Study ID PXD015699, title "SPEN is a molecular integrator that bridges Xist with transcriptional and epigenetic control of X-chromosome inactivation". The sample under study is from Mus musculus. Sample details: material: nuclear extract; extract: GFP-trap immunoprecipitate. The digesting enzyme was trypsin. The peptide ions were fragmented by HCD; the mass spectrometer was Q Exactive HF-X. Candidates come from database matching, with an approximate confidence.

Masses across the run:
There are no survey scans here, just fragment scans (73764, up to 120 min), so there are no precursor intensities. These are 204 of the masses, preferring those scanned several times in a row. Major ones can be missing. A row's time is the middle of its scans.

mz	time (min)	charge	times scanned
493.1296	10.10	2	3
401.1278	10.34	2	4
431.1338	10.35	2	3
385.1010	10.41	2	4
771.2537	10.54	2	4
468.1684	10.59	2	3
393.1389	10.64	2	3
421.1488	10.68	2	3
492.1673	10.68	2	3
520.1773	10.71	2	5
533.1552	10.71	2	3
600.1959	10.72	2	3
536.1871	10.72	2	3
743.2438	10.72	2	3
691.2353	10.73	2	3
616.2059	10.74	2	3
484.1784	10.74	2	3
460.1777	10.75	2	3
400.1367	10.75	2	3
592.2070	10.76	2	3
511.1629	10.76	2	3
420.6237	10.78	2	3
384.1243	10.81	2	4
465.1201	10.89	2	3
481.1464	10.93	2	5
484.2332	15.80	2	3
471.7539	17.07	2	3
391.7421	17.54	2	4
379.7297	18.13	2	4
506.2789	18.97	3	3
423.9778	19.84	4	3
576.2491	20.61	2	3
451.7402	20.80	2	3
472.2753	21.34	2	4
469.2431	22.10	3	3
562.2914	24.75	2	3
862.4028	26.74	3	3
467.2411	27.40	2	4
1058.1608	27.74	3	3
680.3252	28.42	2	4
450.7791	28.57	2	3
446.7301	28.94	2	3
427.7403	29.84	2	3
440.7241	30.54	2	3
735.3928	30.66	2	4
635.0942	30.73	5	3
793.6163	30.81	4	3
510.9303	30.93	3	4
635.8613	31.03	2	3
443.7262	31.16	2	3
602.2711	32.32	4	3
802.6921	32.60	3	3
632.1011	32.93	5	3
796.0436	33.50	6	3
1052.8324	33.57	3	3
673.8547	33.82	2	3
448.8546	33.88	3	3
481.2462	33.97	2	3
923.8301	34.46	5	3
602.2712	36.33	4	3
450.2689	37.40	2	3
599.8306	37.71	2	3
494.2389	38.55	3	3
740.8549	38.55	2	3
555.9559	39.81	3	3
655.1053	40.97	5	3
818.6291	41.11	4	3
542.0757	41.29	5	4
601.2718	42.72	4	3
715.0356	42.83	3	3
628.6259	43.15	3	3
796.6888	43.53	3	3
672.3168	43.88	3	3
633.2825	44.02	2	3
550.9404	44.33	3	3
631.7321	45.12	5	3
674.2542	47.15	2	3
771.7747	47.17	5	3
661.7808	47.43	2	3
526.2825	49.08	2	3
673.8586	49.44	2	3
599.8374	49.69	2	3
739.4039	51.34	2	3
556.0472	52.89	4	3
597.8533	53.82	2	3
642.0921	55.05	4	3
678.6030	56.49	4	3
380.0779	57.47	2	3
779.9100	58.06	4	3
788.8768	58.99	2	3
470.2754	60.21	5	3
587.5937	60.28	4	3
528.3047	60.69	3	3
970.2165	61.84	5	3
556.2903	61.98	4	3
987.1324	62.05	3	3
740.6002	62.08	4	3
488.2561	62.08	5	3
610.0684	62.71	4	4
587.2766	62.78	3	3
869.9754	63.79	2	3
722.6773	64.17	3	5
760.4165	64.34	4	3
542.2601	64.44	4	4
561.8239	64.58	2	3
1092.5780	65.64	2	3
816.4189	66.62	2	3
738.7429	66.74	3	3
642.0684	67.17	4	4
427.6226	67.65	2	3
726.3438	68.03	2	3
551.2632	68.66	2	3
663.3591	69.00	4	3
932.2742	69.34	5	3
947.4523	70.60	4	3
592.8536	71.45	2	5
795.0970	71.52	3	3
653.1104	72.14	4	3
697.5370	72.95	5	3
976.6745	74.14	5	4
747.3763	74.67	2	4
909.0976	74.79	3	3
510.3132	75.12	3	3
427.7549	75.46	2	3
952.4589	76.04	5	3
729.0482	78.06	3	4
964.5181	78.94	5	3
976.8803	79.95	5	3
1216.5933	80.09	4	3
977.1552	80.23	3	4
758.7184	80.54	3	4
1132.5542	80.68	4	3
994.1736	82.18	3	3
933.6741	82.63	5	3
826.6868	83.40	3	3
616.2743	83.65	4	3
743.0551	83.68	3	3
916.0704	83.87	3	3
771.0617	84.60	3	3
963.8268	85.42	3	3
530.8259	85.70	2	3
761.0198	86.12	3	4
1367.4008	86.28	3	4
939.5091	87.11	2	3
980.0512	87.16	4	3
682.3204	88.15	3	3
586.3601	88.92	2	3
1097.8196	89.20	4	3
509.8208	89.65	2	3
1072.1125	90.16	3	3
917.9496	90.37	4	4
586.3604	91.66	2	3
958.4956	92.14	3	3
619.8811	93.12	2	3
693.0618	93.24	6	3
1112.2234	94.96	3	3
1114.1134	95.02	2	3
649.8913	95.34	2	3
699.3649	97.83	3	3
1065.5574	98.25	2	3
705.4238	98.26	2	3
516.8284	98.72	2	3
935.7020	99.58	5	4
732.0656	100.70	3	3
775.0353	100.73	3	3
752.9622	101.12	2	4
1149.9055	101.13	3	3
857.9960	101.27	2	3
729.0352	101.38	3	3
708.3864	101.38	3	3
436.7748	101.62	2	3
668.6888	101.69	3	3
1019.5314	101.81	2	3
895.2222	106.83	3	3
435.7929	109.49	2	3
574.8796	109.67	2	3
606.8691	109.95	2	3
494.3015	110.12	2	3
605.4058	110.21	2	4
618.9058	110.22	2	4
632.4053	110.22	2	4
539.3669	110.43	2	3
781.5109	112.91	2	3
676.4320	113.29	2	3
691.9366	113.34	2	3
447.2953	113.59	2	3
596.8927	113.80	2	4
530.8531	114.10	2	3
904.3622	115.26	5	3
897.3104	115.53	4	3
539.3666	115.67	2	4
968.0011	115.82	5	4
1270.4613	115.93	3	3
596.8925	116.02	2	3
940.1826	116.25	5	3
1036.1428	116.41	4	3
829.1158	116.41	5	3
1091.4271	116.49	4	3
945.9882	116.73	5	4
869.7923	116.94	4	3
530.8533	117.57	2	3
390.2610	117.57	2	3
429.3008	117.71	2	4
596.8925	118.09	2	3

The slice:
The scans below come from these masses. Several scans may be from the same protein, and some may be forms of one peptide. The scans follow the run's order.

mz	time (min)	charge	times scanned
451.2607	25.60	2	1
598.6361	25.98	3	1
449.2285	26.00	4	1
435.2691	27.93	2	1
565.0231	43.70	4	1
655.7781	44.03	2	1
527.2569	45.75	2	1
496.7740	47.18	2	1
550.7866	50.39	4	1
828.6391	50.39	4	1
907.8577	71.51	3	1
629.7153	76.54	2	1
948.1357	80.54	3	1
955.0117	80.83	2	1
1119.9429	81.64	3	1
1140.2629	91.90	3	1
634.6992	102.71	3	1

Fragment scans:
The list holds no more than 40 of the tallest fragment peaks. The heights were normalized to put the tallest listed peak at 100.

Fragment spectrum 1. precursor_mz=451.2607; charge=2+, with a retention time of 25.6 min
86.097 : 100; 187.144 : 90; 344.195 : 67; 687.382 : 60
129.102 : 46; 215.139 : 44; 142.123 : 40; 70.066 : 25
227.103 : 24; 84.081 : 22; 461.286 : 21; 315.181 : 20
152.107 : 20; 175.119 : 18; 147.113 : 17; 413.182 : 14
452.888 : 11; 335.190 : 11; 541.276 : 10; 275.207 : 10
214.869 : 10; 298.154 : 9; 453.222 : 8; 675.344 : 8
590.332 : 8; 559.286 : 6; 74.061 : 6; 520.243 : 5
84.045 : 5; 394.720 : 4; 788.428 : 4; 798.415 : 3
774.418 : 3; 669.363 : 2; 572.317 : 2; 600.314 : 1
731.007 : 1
Peptide: LTPEWKK (very strong, 99%)
Source protein: Protein disulfide-isomerase A6 (Pdia6, Q922R8)
Labelled peaks: imm L/I 86.10; a2 187.14; y5^2 344.20; y5 687.38; y1-H2O 129.10; b2 215.14; imm P 70.07; internal-PE 227.10; imm K-NH3 84.08; y3 461.29; internal-WK 315.18; y1 147.11; internal-PEW 413.18; y5-H2O^2 335.19; internal-PEWK 541.28; y2 275.21; y4 590.33; imm T 74.06; imm E-H2O 84.05; y6^2 394.72; y6 788.43; y5-H2O 669.36; y4-H2O 572.32

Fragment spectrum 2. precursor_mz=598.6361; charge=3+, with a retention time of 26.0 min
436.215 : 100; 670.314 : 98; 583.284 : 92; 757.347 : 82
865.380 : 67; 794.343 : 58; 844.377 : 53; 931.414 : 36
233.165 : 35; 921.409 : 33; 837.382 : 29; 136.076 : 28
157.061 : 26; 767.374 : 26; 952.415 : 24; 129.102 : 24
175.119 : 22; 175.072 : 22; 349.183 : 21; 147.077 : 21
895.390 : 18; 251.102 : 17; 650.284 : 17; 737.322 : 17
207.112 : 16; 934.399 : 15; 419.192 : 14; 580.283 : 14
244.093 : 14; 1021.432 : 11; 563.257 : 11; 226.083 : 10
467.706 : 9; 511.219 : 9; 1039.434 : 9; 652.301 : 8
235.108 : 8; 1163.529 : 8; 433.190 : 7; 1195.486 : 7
Peptide: IFGANKNKPEDYQGGR (strong, 90%)
Source protein: Protein disulfide-isomerase A6 (Pdia6, Q922R8)
Labelled peaks: a2 233.17; y8 921.41; imm Y 136.08; y14^2 767.37; y1 175.12; y5 580.28; y5-NH3 563.26

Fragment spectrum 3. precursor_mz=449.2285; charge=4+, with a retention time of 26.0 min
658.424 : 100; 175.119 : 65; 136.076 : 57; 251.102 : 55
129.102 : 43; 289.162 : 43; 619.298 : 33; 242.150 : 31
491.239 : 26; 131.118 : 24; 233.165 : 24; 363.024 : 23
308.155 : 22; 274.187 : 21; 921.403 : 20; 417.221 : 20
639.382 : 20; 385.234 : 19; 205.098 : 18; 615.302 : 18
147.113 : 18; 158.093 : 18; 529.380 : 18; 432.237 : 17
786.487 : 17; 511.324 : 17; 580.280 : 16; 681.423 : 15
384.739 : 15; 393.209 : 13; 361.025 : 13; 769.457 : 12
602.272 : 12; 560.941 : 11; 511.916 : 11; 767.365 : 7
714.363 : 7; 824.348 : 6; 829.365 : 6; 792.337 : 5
Same neutral mass as scan 2, in a different charge state and at about the same time. Shared peaks include that scan's y1, y5, y8 and y14^2.
Peptide: IFGANKNKPEDYQGGR (very strong, 99%)
Source protein: Protein disulfide-isomerase A6 (Pdia6, Q922R8)
Labelled peaks: y1 175.12; imm Y 136.08; y3 289.16; a2 233.17; y8 921.40; y4 417.22; y1-NH3 158.09; y5 580.28; y15^3 560.94; y14^3 511.92; y14^2 767.37; y7 824.35

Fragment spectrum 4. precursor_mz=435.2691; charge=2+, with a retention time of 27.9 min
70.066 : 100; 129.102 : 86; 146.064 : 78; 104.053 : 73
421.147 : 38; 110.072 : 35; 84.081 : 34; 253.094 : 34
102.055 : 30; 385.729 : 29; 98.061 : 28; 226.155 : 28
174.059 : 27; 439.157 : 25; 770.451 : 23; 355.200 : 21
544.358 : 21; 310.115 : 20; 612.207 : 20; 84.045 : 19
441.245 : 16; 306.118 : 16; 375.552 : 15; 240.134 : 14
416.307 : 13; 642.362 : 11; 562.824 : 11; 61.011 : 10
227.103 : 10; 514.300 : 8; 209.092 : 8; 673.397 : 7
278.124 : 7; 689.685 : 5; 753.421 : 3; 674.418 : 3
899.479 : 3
Peptide: no confident match

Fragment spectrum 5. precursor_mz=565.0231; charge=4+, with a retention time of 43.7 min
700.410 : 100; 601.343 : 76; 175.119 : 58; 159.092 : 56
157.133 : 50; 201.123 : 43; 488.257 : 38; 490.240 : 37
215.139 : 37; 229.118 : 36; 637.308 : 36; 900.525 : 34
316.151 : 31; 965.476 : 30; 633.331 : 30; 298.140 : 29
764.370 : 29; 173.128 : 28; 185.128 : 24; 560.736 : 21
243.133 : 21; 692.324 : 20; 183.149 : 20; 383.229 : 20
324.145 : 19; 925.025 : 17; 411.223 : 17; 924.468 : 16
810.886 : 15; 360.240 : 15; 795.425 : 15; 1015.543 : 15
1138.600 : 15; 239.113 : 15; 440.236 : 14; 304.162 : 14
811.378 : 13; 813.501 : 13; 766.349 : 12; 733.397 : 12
Peptide: SARVETPSHPGGVSEEFWER (strong, 90%)
Source protein: Pre-mRNA-splicing factor ATP-dependent RNA helicase PRP16 (Dhx38, Q80X98)
Labelled peaks: y1 175.12; imm W 159.09; y3 490.24; y4 637.31; b9 965.48; b16^2 810.89; y2 304.16; y5 766.35
Probable second peptide in the scan: LDSIVIQQGR (2+, m/z 564.82): b2 229.12; b3 316.15; y4 488.26; y5 601.34; y6 700.41; y8 900.53

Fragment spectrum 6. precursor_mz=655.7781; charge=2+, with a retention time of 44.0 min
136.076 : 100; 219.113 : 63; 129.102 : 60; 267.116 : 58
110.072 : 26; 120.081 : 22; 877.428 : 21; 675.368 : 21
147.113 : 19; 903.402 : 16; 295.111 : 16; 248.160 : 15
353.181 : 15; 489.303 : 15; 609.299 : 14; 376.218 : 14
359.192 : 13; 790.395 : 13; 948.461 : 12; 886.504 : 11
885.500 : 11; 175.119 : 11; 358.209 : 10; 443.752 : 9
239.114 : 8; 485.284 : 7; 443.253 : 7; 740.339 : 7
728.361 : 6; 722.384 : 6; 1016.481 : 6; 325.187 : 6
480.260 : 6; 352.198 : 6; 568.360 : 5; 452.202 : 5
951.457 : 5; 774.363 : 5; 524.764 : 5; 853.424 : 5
Peptide: not identified
Seems to contain ions of: YMLTHQELASDGEIQTK (3+, m/z 655.32): y1 147.11; y2 248.16; b2 295.11; y3 376.22; y4 489.30; y6 675.37; b6 774.36; y7 790.40; y8 877.43; b7 903.40; y9 948.46; b8 1016.48

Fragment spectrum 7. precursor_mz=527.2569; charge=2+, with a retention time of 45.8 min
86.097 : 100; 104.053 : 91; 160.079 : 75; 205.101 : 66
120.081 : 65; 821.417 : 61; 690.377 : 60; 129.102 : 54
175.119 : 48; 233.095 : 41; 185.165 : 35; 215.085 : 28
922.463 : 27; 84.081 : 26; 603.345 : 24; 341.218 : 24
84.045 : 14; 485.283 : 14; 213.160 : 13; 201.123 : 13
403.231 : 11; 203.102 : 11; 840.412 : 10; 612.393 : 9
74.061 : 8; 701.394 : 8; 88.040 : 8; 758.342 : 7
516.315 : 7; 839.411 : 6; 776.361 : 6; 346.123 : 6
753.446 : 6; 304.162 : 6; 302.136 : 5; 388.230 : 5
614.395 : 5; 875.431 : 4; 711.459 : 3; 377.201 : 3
Peptide: MTMSSLVER (very strong, 99%)
Source protein: Myotubularin-related protein 5 (Sbf1, Q6ZPE2)
Labelled peaks: imm L/I 86.10; imm M 104.05; a2 205.10; y7 821.42; y6 690.38; y1 175.12; b2 233.10; internal-LV-CO 185.17; b2-H2O 215.09; y8 922.46; y5 603.35; imm E-H2O 84.05; internal-LV 213.16; internal-SL 201.12; y3 403.23; imm T 74.06; y4 516.32; b3-H2O 346.12; y2 304.16

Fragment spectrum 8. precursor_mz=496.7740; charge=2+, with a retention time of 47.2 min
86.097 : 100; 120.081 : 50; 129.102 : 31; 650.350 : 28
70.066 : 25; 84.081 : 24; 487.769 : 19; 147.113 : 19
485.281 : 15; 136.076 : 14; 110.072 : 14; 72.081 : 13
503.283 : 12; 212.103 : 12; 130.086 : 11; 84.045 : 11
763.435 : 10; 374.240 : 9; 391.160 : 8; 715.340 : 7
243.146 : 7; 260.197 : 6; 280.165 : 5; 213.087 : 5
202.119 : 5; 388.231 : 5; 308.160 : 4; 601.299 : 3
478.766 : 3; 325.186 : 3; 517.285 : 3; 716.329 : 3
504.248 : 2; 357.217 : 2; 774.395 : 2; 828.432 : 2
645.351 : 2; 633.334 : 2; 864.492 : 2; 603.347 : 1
Peptide: QTIFENLK (very strong, 99%)
Source protein: Histone deacetylase 3 (Hdac3, O88895)
Labelled peaks: imm L/I 86.10; imm F 120.08; y1-H2O 129.10; y5 650.35; imm K-NH3 84.08; parent-H2O^2 487.77; y1 147.11; y4 503.28; b2-H2O 212.10; y1-NH3 130.09; imm E-H2O 84.05; y6 763.44; y3 374.24; internal-FEN 391.16; b6-H2O 715.34; y2 260.20; b2-NH3 213.09; a2 202.12; b5-H2O 601.30; b3-H2O 325.19; b6-NH3 716.33; internal-IFEN 504.25; y3-NH3 357.22; b7-H2O 828.43

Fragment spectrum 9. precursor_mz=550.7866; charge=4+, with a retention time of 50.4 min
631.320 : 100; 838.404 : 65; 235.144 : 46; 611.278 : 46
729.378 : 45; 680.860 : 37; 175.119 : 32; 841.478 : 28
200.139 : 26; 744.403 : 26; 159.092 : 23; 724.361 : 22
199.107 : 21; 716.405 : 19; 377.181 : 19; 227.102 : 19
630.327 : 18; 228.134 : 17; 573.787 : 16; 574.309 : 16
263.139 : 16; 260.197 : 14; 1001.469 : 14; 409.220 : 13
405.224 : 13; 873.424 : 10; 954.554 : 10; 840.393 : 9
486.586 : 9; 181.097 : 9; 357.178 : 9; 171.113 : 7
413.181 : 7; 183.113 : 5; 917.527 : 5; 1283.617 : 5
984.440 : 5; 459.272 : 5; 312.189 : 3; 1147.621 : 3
Peptide: NLEPEWAAAATEVKEQTKGK (strong, 90%)
Source protein: Protein disulfide-isomerase A6 (Pdia6, Q922R8)
Labelled peaks: a2 200.14; imm W 159.09; y14^2 716.41; b2 228.13; y10^2 574.31; b7 840.39; b3 357.18; y8 917.53; y8^2 459.27; y10 1147.62
Probable second peptide in the scan: VYNISDFSR (2+, m/z 550.77): y1 175.12; b2 263.14; b3 377.18; y3 409.22; y5 611.28; y6 724.36; y7 838.40; y8 1001.47

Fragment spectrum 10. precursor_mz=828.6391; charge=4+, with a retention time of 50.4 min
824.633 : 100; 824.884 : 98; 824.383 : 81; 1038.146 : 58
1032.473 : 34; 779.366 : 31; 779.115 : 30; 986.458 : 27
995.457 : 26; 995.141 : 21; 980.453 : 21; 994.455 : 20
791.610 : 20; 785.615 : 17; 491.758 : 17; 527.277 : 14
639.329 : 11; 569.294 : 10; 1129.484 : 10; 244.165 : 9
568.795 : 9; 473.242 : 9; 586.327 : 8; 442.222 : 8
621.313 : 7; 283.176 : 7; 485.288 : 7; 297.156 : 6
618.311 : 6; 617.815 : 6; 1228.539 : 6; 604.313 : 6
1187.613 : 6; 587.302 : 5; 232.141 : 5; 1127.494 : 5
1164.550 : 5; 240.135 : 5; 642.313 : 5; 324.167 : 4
Peptide: unassigned

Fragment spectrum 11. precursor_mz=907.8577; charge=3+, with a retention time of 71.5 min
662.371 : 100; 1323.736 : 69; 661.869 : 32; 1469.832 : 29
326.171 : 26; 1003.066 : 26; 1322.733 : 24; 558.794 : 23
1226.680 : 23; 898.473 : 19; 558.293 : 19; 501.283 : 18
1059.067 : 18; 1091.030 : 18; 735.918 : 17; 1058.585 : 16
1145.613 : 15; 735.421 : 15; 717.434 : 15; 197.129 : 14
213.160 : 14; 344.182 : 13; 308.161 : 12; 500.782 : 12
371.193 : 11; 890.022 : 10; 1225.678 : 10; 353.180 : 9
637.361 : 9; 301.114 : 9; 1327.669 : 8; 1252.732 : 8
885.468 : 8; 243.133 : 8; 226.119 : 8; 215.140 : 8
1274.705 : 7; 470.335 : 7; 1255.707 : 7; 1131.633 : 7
Peptide: IVFTKQPEPVIPVKDATSDLAIIAR (strong, 90%)
Source protein: Pre-mRNA-splicing factor ATP-dependent RNA helicase PRP16 (Dhx38, Q80X98)
Labelled peaks: y14 1469.83; internal-EPV 326.17; y19^2 1003.07; y14^2 iso1 735.92; y20-NH3^2 1058.59; y11 1145.61; y14^2 735.42; b6 717.43; b2 213.16; internal-EPV-H2O 308.16; y17^2 890.02; y12^2 637.36; b11 1252.73; y12-H2O 1255.71
Probable second peptide in the scan: EITFPPGSVEASQPILK (2+, m/z 906.99): b2 243.13; b3 344.18; y4 470.34; y12 1225.68; y13 1322.73

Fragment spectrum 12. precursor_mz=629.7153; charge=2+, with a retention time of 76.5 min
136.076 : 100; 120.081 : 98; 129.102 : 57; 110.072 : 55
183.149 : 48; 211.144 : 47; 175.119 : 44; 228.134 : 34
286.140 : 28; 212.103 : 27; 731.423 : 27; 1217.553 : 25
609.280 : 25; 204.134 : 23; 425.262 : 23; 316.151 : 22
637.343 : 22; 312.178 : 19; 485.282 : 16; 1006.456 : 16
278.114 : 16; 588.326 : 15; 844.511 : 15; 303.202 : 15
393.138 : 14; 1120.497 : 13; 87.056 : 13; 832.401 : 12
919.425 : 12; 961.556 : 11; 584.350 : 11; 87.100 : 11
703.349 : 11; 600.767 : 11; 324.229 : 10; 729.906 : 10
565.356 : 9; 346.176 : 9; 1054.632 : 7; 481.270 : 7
Peptide: not identified

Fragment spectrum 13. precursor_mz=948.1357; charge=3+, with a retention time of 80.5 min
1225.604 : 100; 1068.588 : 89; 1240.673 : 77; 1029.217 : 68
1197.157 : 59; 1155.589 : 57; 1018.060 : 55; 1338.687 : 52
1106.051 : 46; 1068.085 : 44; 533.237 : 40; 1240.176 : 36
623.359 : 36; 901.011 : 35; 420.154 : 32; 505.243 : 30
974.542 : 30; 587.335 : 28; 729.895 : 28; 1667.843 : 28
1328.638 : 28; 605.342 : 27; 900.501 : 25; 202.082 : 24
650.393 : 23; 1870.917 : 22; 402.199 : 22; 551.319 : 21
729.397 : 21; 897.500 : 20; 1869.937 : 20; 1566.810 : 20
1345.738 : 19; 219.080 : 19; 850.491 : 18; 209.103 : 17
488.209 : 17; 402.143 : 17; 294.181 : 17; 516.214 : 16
Peptide: MSSNIVGNGIAMTDILGSTSQDVKEFK (strong, 90%)
Source protein: Homeobox protein SIX4 (Six4, Q61321)
Labelled peaks: y11 1225.60; y22^2 1155.59; y12 1338.69; y21^2 1106.05; b5 533.24; b4 420.15; a5 505.24; y15 1667.84; y5 650.39; internal-SSNI 402.20; y4 551.32; y17 1869.94; y14 1566.81; b2 219.08; b4-H2O 402.14; y2 294.18; b5-NH3 516.21

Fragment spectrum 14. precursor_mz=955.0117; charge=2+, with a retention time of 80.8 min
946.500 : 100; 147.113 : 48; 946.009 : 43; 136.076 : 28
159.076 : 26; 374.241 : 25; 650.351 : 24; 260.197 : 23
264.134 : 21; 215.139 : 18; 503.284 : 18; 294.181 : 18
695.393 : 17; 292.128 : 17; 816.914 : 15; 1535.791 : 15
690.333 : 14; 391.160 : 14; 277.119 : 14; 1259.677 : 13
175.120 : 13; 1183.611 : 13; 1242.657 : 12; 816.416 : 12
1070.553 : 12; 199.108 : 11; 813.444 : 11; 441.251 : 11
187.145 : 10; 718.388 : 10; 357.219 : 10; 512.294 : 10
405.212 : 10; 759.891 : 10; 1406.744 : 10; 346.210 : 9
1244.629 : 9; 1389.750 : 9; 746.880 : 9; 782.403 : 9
Against scan 8, this peptide measures about 916.48 Da heavier. The peaks in common include that scan's y1, y2, y3, y4 and y5.
Peptide: QYLDQIRQTIFENLK (very strong, 99%)
Source protein: Histone deacetylase 3 (Hdac3, O88895)
Labelled peaks: parent-NH3^2 946.50; y1 147.11; parent-H2O^2 946.01; imm Y 136.08; y3 374.24; y5 650.35; y2 260.20; a2 264.13; internal-TI 215.14; y4 503.28; y11^2 695.39; b2 292.13; b13-H2O^2 iso1 816.91; b12 1535.79; internal-FEN 391.16; internal-FE 277.12; b10 1259.68; b10-NH3 1242.66; b13-H2O^2 816.42; internal-TI-CO 187.15; b3 405.21; b12-NH3^2 759.89; b11 1406.74

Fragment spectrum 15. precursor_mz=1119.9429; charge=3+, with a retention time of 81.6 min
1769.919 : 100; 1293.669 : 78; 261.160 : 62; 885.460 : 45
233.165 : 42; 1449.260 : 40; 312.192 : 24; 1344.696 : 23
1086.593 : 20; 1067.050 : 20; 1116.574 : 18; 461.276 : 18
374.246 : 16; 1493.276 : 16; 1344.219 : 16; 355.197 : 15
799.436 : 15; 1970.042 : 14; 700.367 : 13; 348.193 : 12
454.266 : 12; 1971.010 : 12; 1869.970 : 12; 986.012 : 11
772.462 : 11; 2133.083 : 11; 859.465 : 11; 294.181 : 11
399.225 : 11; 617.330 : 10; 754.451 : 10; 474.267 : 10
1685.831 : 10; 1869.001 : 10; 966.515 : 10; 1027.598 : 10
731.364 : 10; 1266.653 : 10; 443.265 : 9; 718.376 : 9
Peptide: LFLSPLTPSAVVYTVPNSGQTVGAVKQEGLER (strong, 90%)
Source protein: Homeobox protein SIX4 (Six4, Q61321)
Labelled peaks: y17 1769.92; y25^2 1293.67; b2 261.16; y17^2 885.46; a2 233.17; y28^2 1449.26; internal-PLT 312.19; y10 1086.59; y20^2 1067.05; y21^2 1116.57; b4 461.28; b3 374.25; y26^2 1344.22; internal-PSAV 355.20; y19 1970.04; internal-FLS 348.19; internal-PSAVV 454.27; b18-NH3 1869.97; b7 772.46; y20 2133.08; y7 859.47; internal-PLT-H2O 294.18; internal-SPLT 399.23; internal-PSAVVY 617.33; b7-H2O 754.45; y4 474.27; y18 1869.00; b10 1027.60; y6 731.36; b4-H2O 443.27

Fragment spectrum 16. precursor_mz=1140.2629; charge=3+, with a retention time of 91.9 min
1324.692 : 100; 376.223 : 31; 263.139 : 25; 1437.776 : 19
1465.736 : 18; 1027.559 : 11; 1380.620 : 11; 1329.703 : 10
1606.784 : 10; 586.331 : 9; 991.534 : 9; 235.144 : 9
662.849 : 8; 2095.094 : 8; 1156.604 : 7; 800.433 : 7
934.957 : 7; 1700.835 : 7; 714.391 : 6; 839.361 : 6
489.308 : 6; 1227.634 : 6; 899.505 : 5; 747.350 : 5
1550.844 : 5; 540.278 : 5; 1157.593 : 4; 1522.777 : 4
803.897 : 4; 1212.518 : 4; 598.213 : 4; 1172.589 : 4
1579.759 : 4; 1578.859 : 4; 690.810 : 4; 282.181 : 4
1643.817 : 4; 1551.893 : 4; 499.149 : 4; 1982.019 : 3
Peptide: VYLLPDGREEGVGGSGGGPALLPAEGAVFLTTYR (strong, 90%)
Source protein: Myotubularin-related protein 5 (Sbf1, Q6ZPE2)
Labelled peaks: y12 1324.69; b3 376.22; b2 263.14; y13 1437.78; y30^2 1465.74; y9 1027.56; a2 235.14; y12^2 662.85; b22 2095.09; y10 1156.60; y6 800.43; b20^2 934.96; b18 1700.84; b4 489.31; y11 1227.63; y7 899.51; y14 1550.84; y4 540.28; b10 1172.59; internal-PAL 282.18; b17 1643.82; b21 1982.02

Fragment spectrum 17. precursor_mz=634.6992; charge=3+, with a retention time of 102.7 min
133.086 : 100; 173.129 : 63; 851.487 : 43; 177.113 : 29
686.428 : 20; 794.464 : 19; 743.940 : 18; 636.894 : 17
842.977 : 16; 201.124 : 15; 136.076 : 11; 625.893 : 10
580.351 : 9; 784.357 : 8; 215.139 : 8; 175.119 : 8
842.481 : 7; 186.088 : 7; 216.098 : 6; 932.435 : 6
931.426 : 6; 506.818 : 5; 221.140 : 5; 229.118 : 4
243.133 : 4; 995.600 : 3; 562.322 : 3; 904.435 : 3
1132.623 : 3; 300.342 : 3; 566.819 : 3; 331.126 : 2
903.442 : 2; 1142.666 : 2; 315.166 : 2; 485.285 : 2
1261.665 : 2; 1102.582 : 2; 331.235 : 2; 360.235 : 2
Peptide: SLNTDVLFGLLREVVAR (very strong, 99%)
Source protein: Pre-mRNA-splicing factor ATP-dependent RNA helicase PRP16 (Dhx38, Q80X98)
Labelled peaks: a2 173.13; y15^2 851.49; y12^2 686.43; y14^2 794.46; y13^2 743.94; y11^2 636.89; y15-NH3^2 842.98; b2 201.12; y10^2 580.35; y1 175.12; y15-H2O^2 842.48; internal-NT 216.10; y9^2 506.82; internal-EV 229.12; y9-NH3 995.60; internal-NTD 331.13; y10-NH3 1142.67; b3 315.17

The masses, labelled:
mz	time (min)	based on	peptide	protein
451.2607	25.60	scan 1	LTPEWKK	Pdia6
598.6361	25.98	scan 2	IFGANKNKPEDYQGGR	Pdia6
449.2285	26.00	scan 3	IFGANKNKPEDYQGGR	Pdia6
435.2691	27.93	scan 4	unknown	-
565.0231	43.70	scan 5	SARVETPSHPGGVSEEFWER	Dhx38
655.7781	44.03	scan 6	unknown	-
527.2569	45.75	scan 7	MTMSSLVER	Sbf1
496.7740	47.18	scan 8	QTIFENLK	Hdac3
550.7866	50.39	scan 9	NLEPEWAAAATEVKEQTKGK	Pdia6
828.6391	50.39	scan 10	unknown	-
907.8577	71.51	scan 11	IVFTKQPEPVIPVKDATSDLAIIAR	Dhx38
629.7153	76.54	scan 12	unknown	-
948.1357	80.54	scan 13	MSSNIVGNGIAMTDILGSTSQDVKEFK	Six4
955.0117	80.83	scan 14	QYLDQIRQTIFENLK	Hdac3
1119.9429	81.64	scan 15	LFLSPLTPSAVVYTVPNSGQTVGAVKQEGLER	Six4
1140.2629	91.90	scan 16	VYLLPDGREEGVGGSGGGPALLPAEGAVFLTTYR	Sbf1
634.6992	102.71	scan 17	SLNTDVLFGLLREVVAR	Dhx38

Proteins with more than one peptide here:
- Scans 1, 2, 3 and 9: 3 peptides of Protein disulfide-isomerase A6 (Pdia6, Q922R8). These scans cover residues 61-67, 103-118 and 195-214 of its 440 residues.
- Scans 5, 11 and 17: 3 peptides of Pre-mRNA-splicing factor ATP-dependent RNA helicase PRP16 (Dhx38, Q80X98). These scans cover residues 112-131, 422-446 and 659-675 of its 1228 residues.
- Scans 7 and 16: 2 peptides of Myotubularin-related protein 5 (Sbf1, Q6ZPE2). These scans cover residues 902-935 and 1116-1124 of its 1867 residues.
- Scans 8 and 14: 2 peptides of Histone deacetylase 3 (Hdac3, O88895). These scans cover residues 353-367 of its 428 residues.
- Scans 13 and 15: 2 peptides of Homeobox protein SIX4 (Six4, Q61321). These scans cover residues 389-415 and 537-568 of its 775 residues.